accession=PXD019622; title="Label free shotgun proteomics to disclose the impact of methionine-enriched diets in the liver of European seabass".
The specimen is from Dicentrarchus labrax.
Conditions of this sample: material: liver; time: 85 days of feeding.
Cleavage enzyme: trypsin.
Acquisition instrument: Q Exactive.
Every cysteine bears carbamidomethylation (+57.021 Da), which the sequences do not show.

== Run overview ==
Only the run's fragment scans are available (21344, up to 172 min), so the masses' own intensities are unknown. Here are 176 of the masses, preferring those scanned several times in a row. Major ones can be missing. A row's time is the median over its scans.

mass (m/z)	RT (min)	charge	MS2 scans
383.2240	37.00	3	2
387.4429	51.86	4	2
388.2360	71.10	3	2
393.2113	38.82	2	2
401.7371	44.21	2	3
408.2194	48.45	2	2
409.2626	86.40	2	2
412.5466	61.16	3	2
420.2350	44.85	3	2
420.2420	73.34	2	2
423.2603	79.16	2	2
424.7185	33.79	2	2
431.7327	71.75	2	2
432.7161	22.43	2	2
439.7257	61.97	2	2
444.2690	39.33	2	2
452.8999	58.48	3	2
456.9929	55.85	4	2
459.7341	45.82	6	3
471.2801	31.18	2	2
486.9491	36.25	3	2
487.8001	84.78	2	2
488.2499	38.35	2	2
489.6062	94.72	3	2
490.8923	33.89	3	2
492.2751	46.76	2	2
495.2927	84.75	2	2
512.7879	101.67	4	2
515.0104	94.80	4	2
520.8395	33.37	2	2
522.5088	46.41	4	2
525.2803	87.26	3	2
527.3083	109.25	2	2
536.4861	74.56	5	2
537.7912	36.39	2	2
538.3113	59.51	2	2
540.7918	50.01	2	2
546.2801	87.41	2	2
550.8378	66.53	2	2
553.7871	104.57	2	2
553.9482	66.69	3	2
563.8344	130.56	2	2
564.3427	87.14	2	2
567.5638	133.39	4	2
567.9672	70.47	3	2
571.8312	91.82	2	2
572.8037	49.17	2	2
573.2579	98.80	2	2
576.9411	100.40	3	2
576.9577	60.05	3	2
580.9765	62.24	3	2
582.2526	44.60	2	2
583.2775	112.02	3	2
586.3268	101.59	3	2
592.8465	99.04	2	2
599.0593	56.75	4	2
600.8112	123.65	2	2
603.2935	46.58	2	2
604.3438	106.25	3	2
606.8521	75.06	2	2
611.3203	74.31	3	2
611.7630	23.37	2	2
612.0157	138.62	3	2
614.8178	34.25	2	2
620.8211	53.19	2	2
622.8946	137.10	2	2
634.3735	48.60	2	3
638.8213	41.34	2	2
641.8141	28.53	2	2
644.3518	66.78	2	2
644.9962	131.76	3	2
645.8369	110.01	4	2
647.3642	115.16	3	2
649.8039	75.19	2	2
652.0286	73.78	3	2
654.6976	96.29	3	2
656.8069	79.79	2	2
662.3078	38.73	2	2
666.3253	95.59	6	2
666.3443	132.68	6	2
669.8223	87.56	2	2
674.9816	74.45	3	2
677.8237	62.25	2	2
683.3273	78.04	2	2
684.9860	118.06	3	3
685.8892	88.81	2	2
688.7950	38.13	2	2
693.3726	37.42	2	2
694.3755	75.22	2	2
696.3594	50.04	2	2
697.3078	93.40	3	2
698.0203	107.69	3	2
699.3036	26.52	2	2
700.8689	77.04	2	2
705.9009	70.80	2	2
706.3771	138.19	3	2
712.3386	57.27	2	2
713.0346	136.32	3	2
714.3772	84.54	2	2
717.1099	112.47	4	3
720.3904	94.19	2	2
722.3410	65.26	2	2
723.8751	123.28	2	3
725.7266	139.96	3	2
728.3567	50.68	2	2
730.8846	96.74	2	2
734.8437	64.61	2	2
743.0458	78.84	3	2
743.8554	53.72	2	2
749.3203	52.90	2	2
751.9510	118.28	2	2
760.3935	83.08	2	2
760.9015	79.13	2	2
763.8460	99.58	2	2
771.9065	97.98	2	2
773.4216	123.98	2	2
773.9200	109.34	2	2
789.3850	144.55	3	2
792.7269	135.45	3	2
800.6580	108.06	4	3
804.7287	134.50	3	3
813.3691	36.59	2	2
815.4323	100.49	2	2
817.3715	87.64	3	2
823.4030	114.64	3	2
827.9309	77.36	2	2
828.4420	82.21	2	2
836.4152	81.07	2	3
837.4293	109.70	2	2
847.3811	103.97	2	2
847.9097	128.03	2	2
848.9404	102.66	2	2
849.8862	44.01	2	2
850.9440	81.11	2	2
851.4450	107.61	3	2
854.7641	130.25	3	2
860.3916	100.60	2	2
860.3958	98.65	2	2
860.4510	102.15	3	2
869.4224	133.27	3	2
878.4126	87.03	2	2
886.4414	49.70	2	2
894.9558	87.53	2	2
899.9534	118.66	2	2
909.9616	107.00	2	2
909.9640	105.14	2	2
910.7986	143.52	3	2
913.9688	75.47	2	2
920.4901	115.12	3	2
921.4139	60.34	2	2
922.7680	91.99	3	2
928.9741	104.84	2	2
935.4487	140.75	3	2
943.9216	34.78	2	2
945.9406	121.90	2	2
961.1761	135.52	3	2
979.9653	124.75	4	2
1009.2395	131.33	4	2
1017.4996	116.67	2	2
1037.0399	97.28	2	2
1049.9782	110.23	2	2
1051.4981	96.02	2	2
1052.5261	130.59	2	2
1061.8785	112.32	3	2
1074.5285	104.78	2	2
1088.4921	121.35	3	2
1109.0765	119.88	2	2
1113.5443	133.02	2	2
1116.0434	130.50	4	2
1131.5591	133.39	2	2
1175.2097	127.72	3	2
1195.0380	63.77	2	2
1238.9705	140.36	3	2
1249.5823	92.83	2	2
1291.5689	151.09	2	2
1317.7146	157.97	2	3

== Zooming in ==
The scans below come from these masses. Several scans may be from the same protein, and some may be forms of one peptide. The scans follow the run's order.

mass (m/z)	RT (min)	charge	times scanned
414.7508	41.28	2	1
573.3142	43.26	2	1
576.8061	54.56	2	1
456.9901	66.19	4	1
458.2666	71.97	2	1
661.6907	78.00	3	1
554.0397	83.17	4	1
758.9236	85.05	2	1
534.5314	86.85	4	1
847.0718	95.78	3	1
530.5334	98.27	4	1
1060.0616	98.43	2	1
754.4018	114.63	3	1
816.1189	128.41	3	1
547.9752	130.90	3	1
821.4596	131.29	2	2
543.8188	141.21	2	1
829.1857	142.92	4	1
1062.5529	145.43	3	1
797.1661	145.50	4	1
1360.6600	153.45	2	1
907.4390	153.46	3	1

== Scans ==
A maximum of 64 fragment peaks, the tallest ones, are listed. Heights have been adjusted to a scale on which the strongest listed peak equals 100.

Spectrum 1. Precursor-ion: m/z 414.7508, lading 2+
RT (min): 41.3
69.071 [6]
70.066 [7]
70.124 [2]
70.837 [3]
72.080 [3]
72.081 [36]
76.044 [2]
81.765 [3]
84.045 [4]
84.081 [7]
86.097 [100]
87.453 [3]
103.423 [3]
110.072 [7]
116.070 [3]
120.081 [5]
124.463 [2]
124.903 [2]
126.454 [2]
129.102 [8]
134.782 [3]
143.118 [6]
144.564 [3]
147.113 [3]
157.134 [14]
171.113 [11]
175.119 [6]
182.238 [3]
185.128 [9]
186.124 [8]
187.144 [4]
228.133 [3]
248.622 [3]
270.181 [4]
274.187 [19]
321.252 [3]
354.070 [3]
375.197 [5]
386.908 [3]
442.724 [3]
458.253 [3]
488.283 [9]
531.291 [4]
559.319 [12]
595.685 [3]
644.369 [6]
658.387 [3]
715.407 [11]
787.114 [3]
Peak annotations: 72.081 Imm-V; 84.045 Imm-E-H2O; 86.097 Imm-L/I; 143.118 a2; 157.134 AI-CO internal; 171.113 b2; 175.119 y1; 185.128 AI internal; 228.133 GVA internal; 270.181 b3; 375.197 y3; 488.283 y4; 559.319 y5; 658.387 y6; 715.407 y7
Peptide: IGVAIAER (prob. 99%)
From: Glyoxylate reductase/hydroxypyruvate reductase (grhprb, A0A8C4IWT2)

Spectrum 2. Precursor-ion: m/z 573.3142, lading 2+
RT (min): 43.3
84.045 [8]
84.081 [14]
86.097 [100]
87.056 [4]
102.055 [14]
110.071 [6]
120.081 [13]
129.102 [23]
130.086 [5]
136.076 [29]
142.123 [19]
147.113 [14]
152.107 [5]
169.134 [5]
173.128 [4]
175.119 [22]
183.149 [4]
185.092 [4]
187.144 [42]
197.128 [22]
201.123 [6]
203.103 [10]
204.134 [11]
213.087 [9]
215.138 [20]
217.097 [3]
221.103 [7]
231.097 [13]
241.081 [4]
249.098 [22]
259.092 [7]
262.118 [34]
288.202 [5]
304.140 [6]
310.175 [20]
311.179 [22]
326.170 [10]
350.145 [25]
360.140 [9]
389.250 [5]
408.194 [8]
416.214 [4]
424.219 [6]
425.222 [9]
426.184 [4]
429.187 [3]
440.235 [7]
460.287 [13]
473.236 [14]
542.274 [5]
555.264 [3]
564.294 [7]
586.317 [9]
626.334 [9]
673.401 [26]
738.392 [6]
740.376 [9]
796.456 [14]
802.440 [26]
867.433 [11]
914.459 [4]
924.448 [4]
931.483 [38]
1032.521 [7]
Peak annotations: 84.045 Imm-E-H2O; 86.097 Imm-L/I; 87.056 Imm-N; 102.055 Imm-E; 175.119 y1; 187.144 a2; 197.128 b2-H2O; 215.138 b2; 288.202 y2; 326.170 b3-H2O; 360.140 TEE internal; 389.250 y3; 460.287 y4; 673.401 y6; 802.440 y7; 914.459 y8-NH3; 931.483 y8; 1032.521 y9
Peptide: LTEEVNATLR (prob. 99%)
From: Ubiquitin-like modifier-activating enzyme 6 (uba6, A0A8P4KQN2)
Probable co-eluting peptide: RAYIAYELNSVQHR/3 at m/z 573.97, with 440.235 y3; 626.334 y5; 738.392 b6; 740.376 y6; 867.433 b7

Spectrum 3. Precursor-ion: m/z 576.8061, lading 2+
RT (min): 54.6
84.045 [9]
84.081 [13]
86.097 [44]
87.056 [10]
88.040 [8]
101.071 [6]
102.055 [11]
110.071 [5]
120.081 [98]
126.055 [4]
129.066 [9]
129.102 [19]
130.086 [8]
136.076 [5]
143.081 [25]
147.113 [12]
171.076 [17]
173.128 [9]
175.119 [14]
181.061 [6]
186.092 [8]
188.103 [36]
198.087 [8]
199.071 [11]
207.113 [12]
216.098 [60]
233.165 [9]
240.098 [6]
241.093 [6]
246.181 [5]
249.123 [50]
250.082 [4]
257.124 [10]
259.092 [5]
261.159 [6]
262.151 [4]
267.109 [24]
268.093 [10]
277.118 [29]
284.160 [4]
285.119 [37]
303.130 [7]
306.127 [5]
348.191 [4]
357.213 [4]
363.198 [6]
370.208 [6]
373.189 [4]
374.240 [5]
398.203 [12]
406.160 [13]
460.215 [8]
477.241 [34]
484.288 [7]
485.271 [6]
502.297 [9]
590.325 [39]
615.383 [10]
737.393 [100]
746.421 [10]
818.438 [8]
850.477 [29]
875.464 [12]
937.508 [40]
Peak annotations: 86.097 Imm-L/I; 87.056 a1; 120.081 Imm-F; 175.119 y1; 188.103 a2; 198.087 b2-H2O; 199.071 b2-NH3; 216.098 b2; 233.165 IF-CO internal; 261.159 IF internal; 262.151 y2; 285.119 b3-H2O; 303.130 b3; 348.191 SIF internal; 363.198 y3; 398.203 b4-H2O; 460.215 y4-NH3; 477.241 y4; 590.325 y5; 737.393 y6; 850.477 y7; 937.508 y8
Peptide: NTSIFINTSR (prob. 99%)
From: Glyoxylate reductase/hydroxypyruvate reductase (grhprb, A0A8C4IWT2)

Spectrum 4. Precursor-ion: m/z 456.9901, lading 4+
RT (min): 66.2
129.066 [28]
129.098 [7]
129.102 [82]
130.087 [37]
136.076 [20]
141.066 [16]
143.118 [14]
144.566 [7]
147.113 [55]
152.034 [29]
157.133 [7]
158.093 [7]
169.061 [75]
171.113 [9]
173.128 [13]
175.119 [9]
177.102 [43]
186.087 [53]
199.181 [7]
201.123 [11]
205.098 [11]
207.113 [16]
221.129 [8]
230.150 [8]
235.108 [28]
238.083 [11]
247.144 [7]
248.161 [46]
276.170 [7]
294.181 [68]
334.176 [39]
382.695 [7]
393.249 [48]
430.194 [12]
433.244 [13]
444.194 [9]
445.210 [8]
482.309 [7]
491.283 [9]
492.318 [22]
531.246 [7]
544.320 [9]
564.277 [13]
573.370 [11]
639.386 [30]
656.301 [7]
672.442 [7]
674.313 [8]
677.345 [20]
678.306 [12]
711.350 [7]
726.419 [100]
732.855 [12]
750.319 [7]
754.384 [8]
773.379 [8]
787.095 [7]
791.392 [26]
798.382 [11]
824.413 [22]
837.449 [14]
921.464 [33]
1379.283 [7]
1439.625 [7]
Peak annotations: 129.102 y1-H2O; 130.087 y1-NH3; 143.118 a2; 147.113 y1; 171.113 b2; 230.150 y2-H2O; 248.161 y2; 430.194 GEKD internal; 491.283 y4; 674.313 PFGEKD internal; 677.345 y6; 754.384 y13(2+); 773.379 b7-H2O; 791.392 b7; 824.413 y7; 921.464 y8
Peptide: IGFTDKELPFGEKDTK (prob. 99%)
From: Cold shock domain-containing protein E1 (A0A8C4II24)

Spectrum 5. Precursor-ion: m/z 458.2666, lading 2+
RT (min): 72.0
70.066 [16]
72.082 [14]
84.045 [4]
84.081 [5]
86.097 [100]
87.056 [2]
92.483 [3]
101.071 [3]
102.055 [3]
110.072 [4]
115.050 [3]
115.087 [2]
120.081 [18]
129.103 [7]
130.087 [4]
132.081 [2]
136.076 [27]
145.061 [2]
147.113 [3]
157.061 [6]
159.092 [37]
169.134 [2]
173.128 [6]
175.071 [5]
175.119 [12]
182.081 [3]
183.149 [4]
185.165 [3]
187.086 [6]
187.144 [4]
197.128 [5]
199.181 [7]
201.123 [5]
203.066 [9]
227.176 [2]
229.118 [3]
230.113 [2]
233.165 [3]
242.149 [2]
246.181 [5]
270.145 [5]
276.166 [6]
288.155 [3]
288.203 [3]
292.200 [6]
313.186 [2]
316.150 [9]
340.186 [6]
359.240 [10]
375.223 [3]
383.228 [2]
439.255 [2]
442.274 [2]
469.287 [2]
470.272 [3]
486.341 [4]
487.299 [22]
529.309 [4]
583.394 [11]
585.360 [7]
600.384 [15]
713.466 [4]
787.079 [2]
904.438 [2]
Peak annotations: 84.045 Imm-Q-NH3; 86.097 Imm-L/I; 101.071 Imm-Q; 175.071 a2; 175.119 y1; 203.066 b2; 288.155 a3; 288.203 y2; 313.186 LQA internal; 316.150 b3; 359.240 y3; 469.287 y4-H2O; 470.272 y4-NH3; 487.299 y4; 600.384 y5; 713.466 y6
Peptide: SDLLQAIR (prob. 99%)
From: Wiskott-Aldrich syndrome protein family member (wasf2, A0A8P4JWL3)

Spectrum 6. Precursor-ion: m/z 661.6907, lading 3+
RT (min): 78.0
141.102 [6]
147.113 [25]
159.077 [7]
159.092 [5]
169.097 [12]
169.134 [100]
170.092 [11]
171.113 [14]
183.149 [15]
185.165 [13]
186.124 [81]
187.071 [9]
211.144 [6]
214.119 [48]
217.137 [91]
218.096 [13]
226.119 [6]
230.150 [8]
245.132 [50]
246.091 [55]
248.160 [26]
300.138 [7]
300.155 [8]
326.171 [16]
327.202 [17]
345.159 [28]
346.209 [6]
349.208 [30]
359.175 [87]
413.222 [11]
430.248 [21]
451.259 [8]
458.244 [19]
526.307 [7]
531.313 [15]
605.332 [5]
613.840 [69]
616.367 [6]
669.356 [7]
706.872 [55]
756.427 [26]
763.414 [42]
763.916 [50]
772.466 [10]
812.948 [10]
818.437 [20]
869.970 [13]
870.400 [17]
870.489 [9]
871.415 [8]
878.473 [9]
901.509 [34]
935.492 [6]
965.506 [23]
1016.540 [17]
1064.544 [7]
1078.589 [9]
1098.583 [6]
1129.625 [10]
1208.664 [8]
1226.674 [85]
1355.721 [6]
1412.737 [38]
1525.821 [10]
Peak annotations: 147.113 y1; 159.077 GE-CO internal; 171.113 IG internal; 183.149 PI-CO internal; 186.124 NV-CO internal; 187.071 GE internal; 211.144 PI internal; 214.119 NV internal; 217.137 a2; 230.150 y2-H2O; 245.132 b2; 248.160 y2; 300.155 IGE internal; 326.171 PID internal; 327.202 NVI internal; 345.159 MNV internal; 349.208 y3; 359.175 b3; 430.248 a4; 451.259 y8(2+); 458.244 b4; 605.332 y11-NH3(2+); 613.840 y11(2+); 616.367 y6; 669.356 y12-H2O(2+); 706.872 y13(2+); 763.414 y14(2+); 763.916 y14(2+) M+1; 772.466 y7; 812.948 y15(2+); 869.970 y16(2+); 901.509 y8; 935.492 y17(2+); 1016.540 y9; 1064.544 b10-H2O; 1129.625 y10; 1208.664 y11-H2O; 1226.674 y11; 1355.721 y12; 1412.737 y13; 1525.821 y14
Peptide: IMNVIGEPIDERGPITTK (prob. 99%)
From: ATP synthase subunit beta (LOC127365932, A0A8C4INV2)
Probable co-eluting peptide: NMLFSGTNIAAGK/2 at m/z 662.34, with 246.091 b2; 346.209 y4; 818.437 y9; 965.506 y10; 1078.589 y11

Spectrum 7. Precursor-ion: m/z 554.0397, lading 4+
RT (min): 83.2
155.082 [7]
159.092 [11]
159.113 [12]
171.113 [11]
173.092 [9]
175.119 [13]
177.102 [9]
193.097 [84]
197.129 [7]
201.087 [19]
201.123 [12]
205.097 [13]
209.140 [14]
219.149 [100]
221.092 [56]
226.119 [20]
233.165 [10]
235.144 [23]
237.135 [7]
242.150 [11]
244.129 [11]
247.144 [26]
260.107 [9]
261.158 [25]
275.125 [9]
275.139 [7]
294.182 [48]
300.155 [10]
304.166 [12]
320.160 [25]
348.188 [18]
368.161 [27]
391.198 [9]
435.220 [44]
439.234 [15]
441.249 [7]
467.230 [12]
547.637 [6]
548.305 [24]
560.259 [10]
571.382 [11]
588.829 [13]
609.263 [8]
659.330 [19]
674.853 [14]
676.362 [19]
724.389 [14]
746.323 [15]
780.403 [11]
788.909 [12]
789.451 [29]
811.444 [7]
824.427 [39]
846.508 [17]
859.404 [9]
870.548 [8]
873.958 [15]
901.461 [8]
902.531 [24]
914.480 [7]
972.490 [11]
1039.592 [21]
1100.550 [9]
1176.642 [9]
Peak annotations: no ion series assigned
Peptide: unknown

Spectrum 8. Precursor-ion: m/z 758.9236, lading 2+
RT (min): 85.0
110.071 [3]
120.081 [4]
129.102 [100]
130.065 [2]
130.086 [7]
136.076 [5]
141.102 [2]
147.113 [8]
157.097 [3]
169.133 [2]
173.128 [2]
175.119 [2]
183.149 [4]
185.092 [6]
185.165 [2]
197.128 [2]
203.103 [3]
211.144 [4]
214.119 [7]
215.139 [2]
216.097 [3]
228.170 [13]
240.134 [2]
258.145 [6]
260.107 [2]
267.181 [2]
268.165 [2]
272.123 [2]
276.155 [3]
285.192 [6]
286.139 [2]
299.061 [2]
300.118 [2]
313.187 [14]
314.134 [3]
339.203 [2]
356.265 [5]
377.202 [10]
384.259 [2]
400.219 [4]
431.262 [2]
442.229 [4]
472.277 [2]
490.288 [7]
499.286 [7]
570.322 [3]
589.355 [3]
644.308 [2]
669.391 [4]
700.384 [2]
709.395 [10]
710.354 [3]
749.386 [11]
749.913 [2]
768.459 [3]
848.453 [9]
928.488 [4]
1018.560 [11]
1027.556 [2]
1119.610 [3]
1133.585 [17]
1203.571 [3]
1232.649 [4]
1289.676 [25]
Peak annotations: 129.102 y1-H2O; 130.086 y1-NH3; 147.113 y1; 157.097 GV internal; 197.128 LT-H2O internal; 211.144 b2-NH3; 215.139 LT internal; 228.170 b2; 258.145 y2-H2O; 260.107 VC internal; 267.181 b3-H2O; 268.165 b3-NH3; 272.123 GVD internal; 276.155 y2; 285.192 b3; 286.139 DGL internal; 356.265 a4; 377.202 y3; 384.259 b4; 400.219 KGVD internal; 472.277 y4-H2O; 490.288 y4; 499.286 b5; 589.355 y5; 669.391 b7; 700.384 y13-H2O(2+); 709.395 y13(2+); 749.386 y6; 749.913 prec-H2O(2+); 768.459 b8; 848.453 y7; 928.488 b9; 1018.560 y9; 1027.556 b10; 1133.585 y10; 1232.649 y11; 1289.676 y12
Peptide: VKGVDGLVCVLTEK (prob. 99%)
From: Glyoxylate reductase/hydroxypyruvate reductase (grhprb, A0A8C4IWT2)

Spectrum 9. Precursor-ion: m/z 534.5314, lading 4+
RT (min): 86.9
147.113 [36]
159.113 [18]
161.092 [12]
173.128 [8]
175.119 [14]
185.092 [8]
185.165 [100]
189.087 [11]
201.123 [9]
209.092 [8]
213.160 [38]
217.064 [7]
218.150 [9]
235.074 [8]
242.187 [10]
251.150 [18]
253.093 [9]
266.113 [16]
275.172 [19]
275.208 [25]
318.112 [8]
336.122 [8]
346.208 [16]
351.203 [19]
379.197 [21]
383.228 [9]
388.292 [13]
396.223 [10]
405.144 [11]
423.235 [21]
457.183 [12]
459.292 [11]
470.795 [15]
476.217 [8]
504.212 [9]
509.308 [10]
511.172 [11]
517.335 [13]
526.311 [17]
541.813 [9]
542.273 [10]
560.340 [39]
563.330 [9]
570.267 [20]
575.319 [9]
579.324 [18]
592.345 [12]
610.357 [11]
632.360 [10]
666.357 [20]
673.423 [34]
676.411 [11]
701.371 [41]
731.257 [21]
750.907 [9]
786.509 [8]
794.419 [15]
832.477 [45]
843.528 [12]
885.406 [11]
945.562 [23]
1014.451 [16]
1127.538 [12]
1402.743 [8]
Peak annotations: 147.113 y1; 185.165 a2; 213.160 b2; 275.208 y2; 318.112 STM(ox)-H2O internal; 336.122 STM(ox) internal; 383.228 b4-H2O; 388.292 y3; 457.183 GFDH internal; 517.335 y4; 541.813 y9(2+); 632.360 y5; 701.371 y12(2+); 750.907 y13(2+); 794.419 y14(2+); 832.477 y7; 945.562 y8
Peptide: VLSTM(ox)SVGFDHLSLDELKK (prob. 99%)
From: Glyoxylate reductase/hydroxypyruvate reductase (grhprb, A0A8C4IWT2)

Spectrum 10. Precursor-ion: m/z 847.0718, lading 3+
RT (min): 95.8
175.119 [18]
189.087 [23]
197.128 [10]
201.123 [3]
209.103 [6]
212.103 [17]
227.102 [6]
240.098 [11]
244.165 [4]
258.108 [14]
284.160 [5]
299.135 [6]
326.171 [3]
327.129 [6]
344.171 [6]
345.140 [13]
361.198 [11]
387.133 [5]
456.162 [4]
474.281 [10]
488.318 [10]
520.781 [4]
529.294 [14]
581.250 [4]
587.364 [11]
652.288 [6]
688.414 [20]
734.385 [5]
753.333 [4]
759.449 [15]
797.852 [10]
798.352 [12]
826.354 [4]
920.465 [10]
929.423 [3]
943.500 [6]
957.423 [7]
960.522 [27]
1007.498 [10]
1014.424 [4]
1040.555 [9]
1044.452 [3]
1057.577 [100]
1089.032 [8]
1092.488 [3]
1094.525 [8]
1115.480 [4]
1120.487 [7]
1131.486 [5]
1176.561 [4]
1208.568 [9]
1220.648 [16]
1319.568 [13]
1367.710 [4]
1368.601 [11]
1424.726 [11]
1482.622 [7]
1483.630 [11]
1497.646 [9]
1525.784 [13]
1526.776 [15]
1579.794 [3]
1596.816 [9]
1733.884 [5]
Peak annotations: 175.119 y1; 189.087 b2; 209.103 HA internal; 212.103 PN internal; 258.108 b3-H2O; 284.160 SPV internal; 299.135 PNS internal; 344.171 y2-NH3; 345.140 b4-H2O; 361.198 y2; 456.162 SCHA internal; 474.281 y3; 520.781 y9-NH3(2+); 529.294 y9(2+); 581.250 PVSCH internal; 587.364 y4; 652.288 PVSCHA internal; 688.414 y5; 759.449 y6; 943.500 y8-NH3; 960.522 y8; 1014.424 b10; 1040.555 y9-NH3; 1057.577 y9; 1089.032 y19(2+); 1115.480 b11; 1220.648 y10; 1319.568 b13; 1367.710 y11; 1424.726 y12; 1482.622 b14; 1483.630 b14 M+1; 1525.784 y13; 1526.776 y13 M+1; 1579.794 y14-NH3; 1596.816 y14; 1733.884 y15
Peptide: TSSSPVSCHATGFYPNSATLIWR (prob. 99%)
From: MHC class Ia antigen (Dila-UA, M9V300)
Probable co-eluting peptide: VPECNSSWMDTVIR/2 at m/z 847.38, with 197.128 b2; 326.171 b3; 488.318 y4; 734.385 y6; 920.465 y7; 1007.498 y8; 1094.525 y9; 1208.568 y10; 1368.601 y11; 1497.646 y12

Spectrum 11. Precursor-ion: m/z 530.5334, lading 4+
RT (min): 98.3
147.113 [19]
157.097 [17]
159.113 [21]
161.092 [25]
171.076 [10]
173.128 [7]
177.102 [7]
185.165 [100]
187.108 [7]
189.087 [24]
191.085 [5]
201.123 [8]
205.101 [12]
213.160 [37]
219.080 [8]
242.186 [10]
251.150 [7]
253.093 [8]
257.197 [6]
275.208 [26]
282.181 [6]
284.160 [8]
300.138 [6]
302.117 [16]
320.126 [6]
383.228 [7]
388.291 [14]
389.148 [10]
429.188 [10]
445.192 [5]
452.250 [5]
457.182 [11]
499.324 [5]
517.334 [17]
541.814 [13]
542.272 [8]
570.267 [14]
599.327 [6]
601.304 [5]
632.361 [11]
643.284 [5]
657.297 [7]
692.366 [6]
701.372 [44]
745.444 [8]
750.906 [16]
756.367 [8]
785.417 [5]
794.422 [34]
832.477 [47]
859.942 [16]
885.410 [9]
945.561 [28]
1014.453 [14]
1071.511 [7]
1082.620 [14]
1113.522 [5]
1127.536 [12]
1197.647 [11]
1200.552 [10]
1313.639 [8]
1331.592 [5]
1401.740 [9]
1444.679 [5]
Compared with scan 9, this peptide measures about 15.99 Da lighter. Recurring here: that scan's y4, y5, y7, y8, y9(2+), y12(2+), y13(2+) and y14(2+).
Peak annotations: 147.113 y1; 157.097 VG internal; 159.113 SV-CO internal; 161.092 ST-CO internal; 171.076 ST-H2O internal; 173.128 LS-CO internal; 185.165 a2; 187.108 SV internal; 189.087 ST internal; 191.085 MS-CO internal; 201.123 LS internal; 213.160 b2; 219.080 MS internal; 242.186 LK internal; 251.150 HL internal; 253.093 DH internal; 257.197 y2-H2O; 275.208 y2; 282.181 b3-H2O; 302.117 STM-H2O internal; 320.126 STM internal; 383.228 b4-H2O; 388.291 y3; 445.192 SLDE internal; 457.182 GFDH internal; 499.324 y4-H2O; 517.334 y4; 541.814 y9(2+); 599.327 y10(2+); 601.304 b6-H2O; 632.361 y5; 692.366 y12-H2O(2+); 701.372 y12(2+); 745.444 y6; 750.906 y13(2+); 785.417 y14-H2O(2+); 794.422 y14(2+); 832.477 y7; 859.942 y15(2+); 945.561 y8; 1082.620 y9; 1197.647 y10; 1401.740 y12
Peptide: VLSTMSVGFDHLSLDELKK (prob. 99%)
From: Glyoxylate reductase/hydroxypyruvate reductase (grhprb, A0A8C4IWT2)

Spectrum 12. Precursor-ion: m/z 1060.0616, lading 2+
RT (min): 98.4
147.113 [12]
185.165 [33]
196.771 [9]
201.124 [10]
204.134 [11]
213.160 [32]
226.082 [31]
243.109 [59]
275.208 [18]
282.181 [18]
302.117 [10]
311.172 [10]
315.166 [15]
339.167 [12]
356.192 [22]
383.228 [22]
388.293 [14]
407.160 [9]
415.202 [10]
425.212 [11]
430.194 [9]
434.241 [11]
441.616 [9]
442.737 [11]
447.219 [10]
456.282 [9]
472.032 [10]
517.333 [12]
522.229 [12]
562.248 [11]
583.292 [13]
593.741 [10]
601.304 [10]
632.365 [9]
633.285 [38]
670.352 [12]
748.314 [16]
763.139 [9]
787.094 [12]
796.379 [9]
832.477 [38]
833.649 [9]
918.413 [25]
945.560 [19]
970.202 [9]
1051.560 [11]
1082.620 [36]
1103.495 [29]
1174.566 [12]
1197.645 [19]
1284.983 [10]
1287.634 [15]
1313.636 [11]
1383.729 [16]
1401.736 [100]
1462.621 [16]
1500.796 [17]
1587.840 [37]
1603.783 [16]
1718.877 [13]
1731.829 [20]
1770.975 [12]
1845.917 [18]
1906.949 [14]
The same neutral mass as scan 11, in a different charge state and at about the same time. The peaks in common include scan 11's y3, y4, y5, y7, y8, y9, y10 and y12.
Peak annotations: 147.113 y1; 185.165 a2; 201.124 LS internal; 213.160 b2; 275.208 y2; 282.181 b3-H2O; 383.228 b4-H2O; 388.293 y3; 407.160 STMS internal; 517.333 y4; 601.304 b6-H2O; 632.365 y5; 832.477 y7; 945.560 y8; 1082.620 y9; 1174.566 b11; 1197.645 y10; 1287.634 b12; 1383.729 y12-H2O; 1401.736 y12; 1500.796 y13; 1587.840 y14; 1718.877 y15; 1731.829 b16; 1906.949 y17
Peptide: VLSTMSVGFDHLSLDELKK (prob. 99%)
From: Glyoxylate reductase/hydroxypyruvate reductase (grhprb, A0A8C4IWT2)

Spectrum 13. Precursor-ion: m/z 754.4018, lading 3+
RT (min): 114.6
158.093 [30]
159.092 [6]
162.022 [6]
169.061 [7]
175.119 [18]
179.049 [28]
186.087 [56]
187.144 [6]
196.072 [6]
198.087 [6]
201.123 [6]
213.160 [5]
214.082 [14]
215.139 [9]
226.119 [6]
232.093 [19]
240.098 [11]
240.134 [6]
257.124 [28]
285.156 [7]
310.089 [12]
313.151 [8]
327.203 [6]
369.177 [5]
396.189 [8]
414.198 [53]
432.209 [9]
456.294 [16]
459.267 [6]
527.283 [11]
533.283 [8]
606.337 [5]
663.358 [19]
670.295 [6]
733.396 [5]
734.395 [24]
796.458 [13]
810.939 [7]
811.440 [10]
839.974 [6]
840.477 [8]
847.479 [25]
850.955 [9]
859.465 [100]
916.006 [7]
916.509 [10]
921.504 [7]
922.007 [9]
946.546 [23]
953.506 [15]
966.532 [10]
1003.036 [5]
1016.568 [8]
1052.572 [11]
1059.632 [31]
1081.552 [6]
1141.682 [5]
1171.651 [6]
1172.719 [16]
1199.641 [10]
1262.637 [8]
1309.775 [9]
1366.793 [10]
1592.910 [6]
Peak annotations: 158.093 a2; 169.061 b2-NH3; 175.119 y1; 186.087 b2; 213.160 LV internal; 226.119 PQ internal; 240.098 b3-NH3; 257.124 b3; 285.156 GNL internal; 313.151 SPQ internal; 459.267 y4; 533.283 PQGHI internal; 606.337 y5; 663.358 y6; 734.395 y7; 796.458 y15(2+); 839.974 y16(2+); 840.477 y16(2+) M+1; 847.479 y8; 921.504 y17(2+); 922.007 y17(2+) M+1; 946.546 y9; 1003.036 y18(2+); 1059.632 y10; 1172.719 y11; 1309.775 y12; 1366.793 y13
Peptide: NAAYYSPQGHILVLAGFGNLR (prob. 99%)
From: Eukaryotic translation initiation factor 2A (eif2a, A0A8C4GH77)

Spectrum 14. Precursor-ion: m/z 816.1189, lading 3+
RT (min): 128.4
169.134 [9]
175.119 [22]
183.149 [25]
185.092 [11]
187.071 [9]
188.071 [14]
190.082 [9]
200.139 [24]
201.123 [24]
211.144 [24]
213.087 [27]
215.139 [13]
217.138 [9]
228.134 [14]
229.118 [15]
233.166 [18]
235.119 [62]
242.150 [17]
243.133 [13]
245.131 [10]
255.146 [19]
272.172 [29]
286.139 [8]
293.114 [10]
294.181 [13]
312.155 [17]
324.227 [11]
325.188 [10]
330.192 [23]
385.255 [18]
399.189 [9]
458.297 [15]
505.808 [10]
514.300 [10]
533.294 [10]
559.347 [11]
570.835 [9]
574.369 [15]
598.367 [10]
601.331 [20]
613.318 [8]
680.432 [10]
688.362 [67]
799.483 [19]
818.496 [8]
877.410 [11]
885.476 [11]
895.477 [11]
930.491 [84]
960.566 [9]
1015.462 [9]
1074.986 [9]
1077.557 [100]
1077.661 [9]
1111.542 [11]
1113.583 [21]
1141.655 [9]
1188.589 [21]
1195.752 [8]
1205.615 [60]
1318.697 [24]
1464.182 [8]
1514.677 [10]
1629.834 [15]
Peak annotations: 175.119 y1; 183.149 PI-CO internal; 185.092 DP-CO internal; 211.144 PI internal; 213.087 DP internal; 215.139 LE-CO internal; 235.119 b2; 242.150 LQ internal; 243.133 LE internal; 255.146 y2-NH3; 272.172 y2; 312.155 PDV internal; 324.227 PIL internal; 330.192 b3-H2O; 385.255 y3; 514.300 y4; 574.369 b5; 601.331 y5; 680.432 PILLKD internal; 688.362 y6; 799.483 b7-H2O; 930.491 y8; 1077.557 y9; 1188.589 y10-NH3; 1205.615 y10; 1318.697 y11; 1629.834 y14
Peptide: HPILLKDPDVLQFLESSELPR (prob. 99%)
From: Sorting nexin-2 (snx2, A0A8P4FZ83)

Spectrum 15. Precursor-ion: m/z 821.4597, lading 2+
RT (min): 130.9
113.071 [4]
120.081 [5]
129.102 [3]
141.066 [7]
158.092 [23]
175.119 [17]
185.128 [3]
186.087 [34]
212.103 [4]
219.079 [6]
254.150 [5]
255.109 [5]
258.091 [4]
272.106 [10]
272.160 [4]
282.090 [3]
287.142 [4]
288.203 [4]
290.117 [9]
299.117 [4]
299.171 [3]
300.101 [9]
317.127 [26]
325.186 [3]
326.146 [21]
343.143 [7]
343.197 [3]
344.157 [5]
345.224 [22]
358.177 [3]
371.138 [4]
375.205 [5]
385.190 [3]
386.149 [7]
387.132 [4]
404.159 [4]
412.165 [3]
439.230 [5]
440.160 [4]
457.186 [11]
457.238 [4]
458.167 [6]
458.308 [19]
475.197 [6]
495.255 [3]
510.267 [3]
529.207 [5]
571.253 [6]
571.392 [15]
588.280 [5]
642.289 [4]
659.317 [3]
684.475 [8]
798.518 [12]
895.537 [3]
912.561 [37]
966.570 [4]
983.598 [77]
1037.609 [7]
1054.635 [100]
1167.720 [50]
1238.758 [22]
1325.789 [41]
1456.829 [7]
Peak annotations: 158.092 a2; 175.119 y1; 185.128 AL internal; 186.087 b2; 219.079 MS internal; 254.150 SAL-H2O internal; 272.106 AMS-H2O internal; 272.160 SAL internal; 288.203 y2; 290.117 AMS internal; 299.117 b3-H2O; 300.101 b3-NH3; 317.127 b3; 343.197 SALA internal; 345.224 y3; 386.149 b4-H2O; 387.132 b4-NH3; 404.159 b4; 457.186 b5-H2O; 458.167 b5-NH3; 458.308 y4; 475.197 b5; 571.253 b6-NH3; 571.392 y5; 588.280 b6; 642.289 b7-NH3; 659.317 b7; 684.475 y6; 798.518 y7; 895.537 y8-NH3; 912.561 y8; 966.570 y9-NH3; 983.598 y9; 1037.609 y10-NH3; 1054.635 y10; 1167.720 y11; 1238.758 y12; 1325.789 y13; 1456.829 y14
Peptide: NAMSALAANNLLLGLR (prob. 99%)
From: Glyoxylate reductase/hydroxypyruvate reductase (grhprb, A0A8C4IWT2)

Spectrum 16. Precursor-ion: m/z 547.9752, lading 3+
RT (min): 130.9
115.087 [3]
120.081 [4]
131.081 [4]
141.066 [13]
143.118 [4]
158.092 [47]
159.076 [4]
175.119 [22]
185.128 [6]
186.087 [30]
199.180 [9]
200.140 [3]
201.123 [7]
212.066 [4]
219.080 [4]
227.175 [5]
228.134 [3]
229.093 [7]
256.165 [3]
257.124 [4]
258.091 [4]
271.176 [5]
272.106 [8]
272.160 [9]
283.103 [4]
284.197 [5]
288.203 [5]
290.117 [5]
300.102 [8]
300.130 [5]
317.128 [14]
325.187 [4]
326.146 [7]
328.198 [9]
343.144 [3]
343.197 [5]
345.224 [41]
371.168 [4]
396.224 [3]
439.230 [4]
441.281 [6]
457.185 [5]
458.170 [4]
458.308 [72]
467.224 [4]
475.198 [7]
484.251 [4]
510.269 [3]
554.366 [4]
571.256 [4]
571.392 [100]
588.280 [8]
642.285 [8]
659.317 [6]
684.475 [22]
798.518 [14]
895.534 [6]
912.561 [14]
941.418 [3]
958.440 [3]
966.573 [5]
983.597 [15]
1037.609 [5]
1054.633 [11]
The same neutral mass as scan 15, at another charge and at about the same time. The peaks in common include that scan's y3, y4, y5, y6, y7, y8, y9 and y10.
Peak annotations: 131.081 SA-CO internal; 141.066 SA-H2O internal; 158.092 a2; 159.076 SA internal; 175.119 y1; 185.128 AL internal; 186.087 b2; 199.180 LL-CO internal; 200.140 NL-CO internal; 219.080 MS internal; 227.175 LL internal; 228.134 NL internal; 229.093 NN internal; 256.165 ALA internal; 257.124 AAN internal; 271.176 y2-NH3; 272.106 AMS-H2O internal; 272.160 SAL internal; 284.197 LLG internal; 288.203 y2; 290.117 AMS internal; 300.102 b3-NH3; 300.130 ANN internal; 317.128 b3; 328.198 y3-NH3; 343.197 SALA internal; 345.224 y3; 371.168 AANN internal; 441.281 y4-NH3; 457.185 b5-H2O; 458.170 b5-NH3; 458.308 y4; 475.198 b5; 554.366 y5-NH3; 571.256 b6-NH3; 571.392 y5; 588.280 b6; 642.285 b7-NH3; 659.317 b7; 684.475 y6; 798.518 y7; 895.534 y8-NH3; 912.561 y8; 941.418 b10-NH3; 958.440 b10; 966.573 y9-NH3; 983.597 y9; 1037.609 y10-NH3; 1054.633 y10
Peptide: NAMSALAANNLLLGLR (prob. 99%)
From: Glyoxylate reductase/hydroxypyruvate reductase (grhprb, A0A8C4IWT2)

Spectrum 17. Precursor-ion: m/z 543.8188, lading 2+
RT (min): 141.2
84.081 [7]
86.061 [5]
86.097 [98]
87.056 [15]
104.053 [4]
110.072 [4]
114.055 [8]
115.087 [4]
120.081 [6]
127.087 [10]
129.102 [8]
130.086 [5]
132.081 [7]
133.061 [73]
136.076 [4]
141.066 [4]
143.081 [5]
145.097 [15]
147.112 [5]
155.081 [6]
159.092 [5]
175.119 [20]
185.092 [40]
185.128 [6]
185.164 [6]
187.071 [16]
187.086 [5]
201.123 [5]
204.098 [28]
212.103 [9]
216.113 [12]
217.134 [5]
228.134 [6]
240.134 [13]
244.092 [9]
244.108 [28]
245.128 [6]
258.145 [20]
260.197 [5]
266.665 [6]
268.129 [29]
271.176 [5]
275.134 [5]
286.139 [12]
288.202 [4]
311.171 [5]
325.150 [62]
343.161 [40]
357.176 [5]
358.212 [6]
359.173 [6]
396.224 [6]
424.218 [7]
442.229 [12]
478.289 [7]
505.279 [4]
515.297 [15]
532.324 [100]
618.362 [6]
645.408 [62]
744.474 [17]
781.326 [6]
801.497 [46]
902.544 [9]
Peak annotations: 86.061 a1; 86.097 Imm-L/I; 114.055 b1; 120.081 Imm-F; 175.119 y1; 185.092 b2; 217.134 PF-CO internal; 245.128 PF internal; 258.145 a3; 268.129 b3-H2O; 271.176 y2-NH3; 286.139 b3; 288.202 y2; 325.150 b4-H2O; 343.161 b4; 358.212 LPF internal; 424.218 b5-H2O; 442.229 b5; 478.289 y9-H2O(2+); 515.297 y4-NH3; 532.324 y4; 645.408 y5; 744.474 y6; 801.497 y7; 902.544 y8
Peptide: (ac)-AATGVLPFIR (prob. 99%)
From: Protein flightless-1 homolog (flii, A0A8C4DQI9)

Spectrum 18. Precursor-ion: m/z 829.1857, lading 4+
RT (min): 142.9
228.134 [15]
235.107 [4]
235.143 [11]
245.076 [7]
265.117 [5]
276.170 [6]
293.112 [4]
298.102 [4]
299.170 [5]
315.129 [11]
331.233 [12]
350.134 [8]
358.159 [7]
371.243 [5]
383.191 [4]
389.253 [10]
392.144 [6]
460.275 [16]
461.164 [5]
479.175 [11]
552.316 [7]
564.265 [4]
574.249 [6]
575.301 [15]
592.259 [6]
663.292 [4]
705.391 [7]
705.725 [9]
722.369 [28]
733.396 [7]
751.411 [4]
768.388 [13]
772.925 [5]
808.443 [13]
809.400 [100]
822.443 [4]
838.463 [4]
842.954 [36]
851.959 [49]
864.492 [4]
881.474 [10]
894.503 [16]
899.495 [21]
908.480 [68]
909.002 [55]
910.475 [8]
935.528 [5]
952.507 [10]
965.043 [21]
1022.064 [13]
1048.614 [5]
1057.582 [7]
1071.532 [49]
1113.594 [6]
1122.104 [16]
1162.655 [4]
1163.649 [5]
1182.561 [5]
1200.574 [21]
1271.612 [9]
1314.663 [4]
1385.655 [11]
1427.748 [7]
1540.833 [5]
Peak annotations: 228.134 IN internal; 235.107 SF internal; 245.076 DE internal; 265.117 YT internal; 276.170 b2; 293.112 EY internal; 299.170 INA internal; 315.129 NAE internal; 331.233 y3; 350.134 SFD internal; 358.159 DEL internal; 371.243 b3-H2O; 389.253 b3; 392.144 FDE internal; 460.275 y4; 479.175 SFDE internal; 552.316 b4; 575.301 y5; 705.391 b19(3+); 705.725 b19(3+) M+1; 722.369 y6; 768.388 b6; 772.925 b13(2+); 808.443 b14(2+); 809.400 y7; 842.954 b15-H2O(2+); 851.959 b15(2+); 881.474 b7; 899.495 b16-H2O(2+); 952.507 b8; 965.043 b17(2+); 1022.064 b18(2+); 1057.582 b19(2+); 1071.532 y9; 1113.594 b20-NH3(2+); 1122.104 b20(2+); 1182.561 y10-H2O; 1200.574 y10; 1271.612 y11; 1385.655 y12
Peptide: KFIYTDIAPRPELASIINAEYVSFDELAK (prob. 99%)
From: Glyoxylate reductase/hydroxypyruvate reductase (grhprb, A0A8C4IWT2)

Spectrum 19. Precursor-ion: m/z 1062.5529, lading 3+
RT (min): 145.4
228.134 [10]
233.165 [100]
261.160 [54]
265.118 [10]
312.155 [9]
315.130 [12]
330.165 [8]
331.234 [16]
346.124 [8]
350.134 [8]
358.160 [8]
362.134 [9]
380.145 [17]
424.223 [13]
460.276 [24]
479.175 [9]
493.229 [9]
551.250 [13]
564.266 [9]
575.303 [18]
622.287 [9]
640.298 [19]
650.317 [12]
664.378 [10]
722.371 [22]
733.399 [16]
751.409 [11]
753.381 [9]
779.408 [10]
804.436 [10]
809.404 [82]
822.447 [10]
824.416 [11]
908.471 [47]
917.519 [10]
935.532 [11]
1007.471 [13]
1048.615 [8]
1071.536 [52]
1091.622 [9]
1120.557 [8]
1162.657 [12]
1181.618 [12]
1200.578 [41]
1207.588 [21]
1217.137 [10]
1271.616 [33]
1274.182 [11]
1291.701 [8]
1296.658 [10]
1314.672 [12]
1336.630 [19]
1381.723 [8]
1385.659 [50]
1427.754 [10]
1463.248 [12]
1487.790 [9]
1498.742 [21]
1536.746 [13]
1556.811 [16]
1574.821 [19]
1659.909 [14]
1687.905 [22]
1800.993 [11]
Relative to scan 18, the neutral mass is about 128.08 Da lighter. Shared peaks include scan 18's y4, y5, y6, y7, y9, y10, y11 and y12. Moved by the same mass: that scan's b6 to 640.298 (b5 here), b7 to 753.381 (b6 here), b8 to 824.416 (b7 here).
Peak annotations: 228.134 IN internal; 233.165 a2; 261.160 b2; 265.118 YT internal; 312.155 TDI-H2O internal; 315.130 NAE internal; 330.165 TDI internal; 331.234 y3; 350.134 SFD internal; 358.160 DEL internal; 362.134 YTD-H2O internal; 380.145 YTD internal; 424.223 b3; 460.276 y4; 479.175 SFDE internal; 493.229 IYTD internal; 575.303 y5; 622.287 b5-H2O; 640.298 b5; 664.378 PRPELA internal; 722.371 y6; 753.381 b6; 779.408 b14-NH3(2+); 809.404 y7; 824.416 b7; 908.471 y8; 1071.536 y9; 1181.618 y21(2+); 1200.578 y10; 1217.137 y22(2+); 1271.616 y11; 1381.723 y25(2+); 1385.659 y12; 1463.248 y26(2+); 1487.790 b13; 1498.742 y13; 1556.811 b14-H2O; 1574.821 b14; 1659.909 a15; 1687.905 b15; 1800.993 b16
Peptide: FIYTDIAPRPELASIINAEYVSFDELAK (prob. 99%)
From: Glyoxylate reductase/hydroxypyruvate reductase (grhprb, A0A8C4IWT2)

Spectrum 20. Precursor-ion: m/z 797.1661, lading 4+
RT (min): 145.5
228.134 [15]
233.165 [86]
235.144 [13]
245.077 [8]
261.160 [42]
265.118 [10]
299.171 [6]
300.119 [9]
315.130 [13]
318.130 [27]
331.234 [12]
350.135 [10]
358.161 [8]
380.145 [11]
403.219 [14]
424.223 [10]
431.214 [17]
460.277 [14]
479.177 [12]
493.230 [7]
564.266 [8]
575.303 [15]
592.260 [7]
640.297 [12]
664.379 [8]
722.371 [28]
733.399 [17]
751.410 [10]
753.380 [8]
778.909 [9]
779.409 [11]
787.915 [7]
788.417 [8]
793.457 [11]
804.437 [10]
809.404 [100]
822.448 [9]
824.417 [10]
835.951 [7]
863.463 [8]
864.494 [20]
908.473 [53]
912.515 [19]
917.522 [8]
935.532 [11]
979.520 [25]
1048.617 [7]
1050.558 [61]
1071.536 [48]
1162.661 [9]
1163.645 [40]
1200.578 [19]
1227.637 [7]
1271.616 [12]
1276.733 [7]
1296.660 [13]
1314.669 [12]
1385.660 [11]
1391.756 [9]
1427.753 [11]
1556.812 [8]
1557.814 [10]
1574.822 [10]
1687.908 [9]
Same neutral mass as scan 19, at another charge and at about the same time. Shared peaks include that scan's y5, y6, y7, y8, y9, y10, y11 and y12.
Peak annotations: 228.134 IN internal; 233.165 a2; 245.077 DE internal; 261.160 b2; 265.118 YT internal; 299.171 INA internal; 315.130 NAE internal; 331.234 y3; 350.135 SFD internal; 358.161 DEL internal; 380.145 YTD internal; 424.223 b3; 460.277 y4; 479.177 SFDE internal; 493.230 IYTD internal; 575.303 y5; 640.297 b5; 664.379 PRPELA internal; 722.371 y6; 753.380 b6; 778.909 b14-H2O(2+); 779.409 b14-H2O(2+) M+1; 787.915 b14(2+); 788.417 b14(2+) M+1; 809.404 y7; 824.417 b7; 835.951 b15-NH3(2+); 908.473 y8; 1071.536 y9; 1200.578 y10; 1271.616 y11; 1385.660 y12; 1556.812 b14-H2O; 1557.814 b14-H2O M+1; 1574.822 b14; 1687.908 b15
Peptide: FIYTDIAPRPELASIINAEYVSFDELAK (prob. 99%)
From: Glyoxylate reductase/hydroxypyruvate reductase (grhprb, A0A8C4IWT2)
Probable co-eluting peptide: TTDIIADAAYAILSR/2 at m/z 797.43, with 318.130 b3; 431.214 b4; 793.457 y7; 864.494 y8; 979.520 y9; 1050.558 y10; 1163.645 y11; 1276.733 y12; 1391.756 y13

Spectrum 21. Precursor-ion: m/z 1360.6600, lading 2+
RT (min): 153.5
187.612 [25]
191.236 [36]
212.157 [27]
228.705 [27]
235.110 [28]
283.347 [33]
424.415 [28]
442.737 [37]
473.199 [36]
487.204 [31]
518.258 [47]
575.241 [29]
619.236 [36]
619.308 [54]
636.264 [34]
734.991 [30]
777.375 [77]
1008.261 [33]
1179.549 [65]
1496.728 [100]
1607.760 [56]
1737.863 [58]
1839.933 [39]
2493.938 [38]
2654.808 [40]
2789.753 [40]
Peak annotations: 235.110 AY internal; 473.199 b5; 518.258 y4; 619.236 b6-NH3; 619.308 y5; 636.264 b6; 777.375 y7; 1179.549 y11; 1496.728 y14; 1607.760 y15-NH3; 1737.863 y16
Peptide: NATDAYFSLLQGFISSLDGTTQENK (prob. 90%)
From: BRO1 domain-containing protein BROX (A0A8P4K4W2)

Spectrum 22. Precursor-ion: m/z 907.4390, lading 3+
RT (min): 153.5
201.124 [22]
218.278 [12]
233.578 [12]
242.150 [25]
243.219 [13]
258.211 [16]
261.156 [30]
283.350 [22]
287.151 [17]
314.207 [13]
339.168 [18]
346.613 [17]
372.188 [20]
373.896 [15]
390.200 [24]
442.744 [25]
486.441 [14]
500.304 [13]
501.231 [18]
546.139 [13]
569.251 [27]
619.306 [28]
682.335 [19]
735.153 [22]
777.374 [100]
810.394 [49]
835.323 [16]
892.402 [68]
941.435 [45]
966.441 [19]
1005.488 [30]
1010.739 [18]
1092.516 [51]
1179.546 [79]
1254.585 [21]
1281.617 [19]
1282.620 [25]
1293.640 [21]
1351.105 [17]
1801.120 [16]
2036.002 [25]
Same neutral mass as scan 21, at another charge and at about the same time. Recurring here: scan 21's y5, y7 and y11.
Peak annotations: 201.124 SL internal; 242.150 LQ internal; 261.156 y2; 314.207 SLL internal; 372.188 y3-H2O; 390.200 y3; 501.231 y4-NH3; 619.306 y5; 777.374 y7; 892.402 y8; 1005.488 y9; 1092.516 y10; 1179.546 y11; 1281.617 b12; 1282.620 b12 M+1
Peptide: NATDAYFSLLQGFISSLDGTTQENK (prob. 90%)
From: BRO1 domain-containing protein BROX (A0A8P4K4W2)

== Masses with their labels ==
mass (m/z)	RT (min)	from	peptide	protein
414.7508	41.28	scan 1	IGVAIAER	grhprb
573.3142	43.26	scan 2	LTEEVNATLR	uba6
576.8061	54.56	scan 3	NTSIFINTSR	grhprb
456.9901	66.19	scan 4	IGFTDKELPFGEKDTK	Cold shock domain-containing protein E1 (A0A8C4II24)
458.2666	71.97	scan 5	SDLLQAIR	wasf2
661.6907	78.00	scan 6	IMNVIGEPIDERGPITTK	ATP synthase subunit beta (A0A8C4INV2)
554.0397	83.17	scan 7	unknown	-
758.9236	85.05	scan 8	VKGVDGLVCVLTEK	grhprb
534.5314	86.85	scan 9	VLSTM(ox)SVGFDHLSLDELKK	grhprb
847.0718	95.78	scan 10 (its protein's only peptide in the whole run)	TSSSPVSCHATGFYPNSATLIWR	Dila-UA (rests on one peptide)
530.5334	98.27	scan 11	VLSTMSVGFDHLSLDELKK	grhprb
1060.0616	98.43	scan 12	VLSTMSVGFDHLSLDELKK	grhprb
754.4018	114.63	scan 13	NAAYYSPQGHILVLAGFGNLR	eif2a
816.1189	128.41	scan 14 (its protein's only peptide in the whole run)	HPILLKDPDVLQFLESSELPR	snx2 (rests on one peptide)
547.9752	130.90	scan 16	NAMSALAANNLLLGLR	grhprb
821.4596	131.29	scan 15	NAMSALAANNLLLGLR	grhprb
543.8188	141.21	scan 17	(ac)-AATGVLPFIR	flii
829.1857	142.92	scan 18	KFIYTDIAPRPELASIINAEYVSFDELAK	grhprb
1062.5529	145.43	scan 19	FIYTDIAPRPELASIINAEYVSFDELAK	grhprb
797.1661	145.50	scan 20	FIYTDIAPRPELASIINAEYVSFDELAK	grhprb
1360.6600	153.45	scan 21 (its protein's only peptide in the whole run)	NATDAYFSLLQGFISSLDGTTQENK	BRO1 domain-containing protein BROX (A0A8P4K4W2) (rests on one peptide)
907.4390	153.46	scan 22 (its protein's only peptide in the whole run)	NATDAYFSLLQGFISSLDGTTQENK	BRO1 domain-containing protein BROX (A0A8P4K4W2) (rests on one peptide)

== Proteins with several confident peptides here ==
- Scans 1, 3, 8, 9, 11, 12, 15, 16, 18, 19 and 20: 7 peptides of Glyoxylate reductase/hydroxypyruvate reductase (grhprb, A0A8C4IWT2). These scans cover residues 80-93, 108-126, 195-202, 210-238, 267-276 and 334-349 of its 359 residues.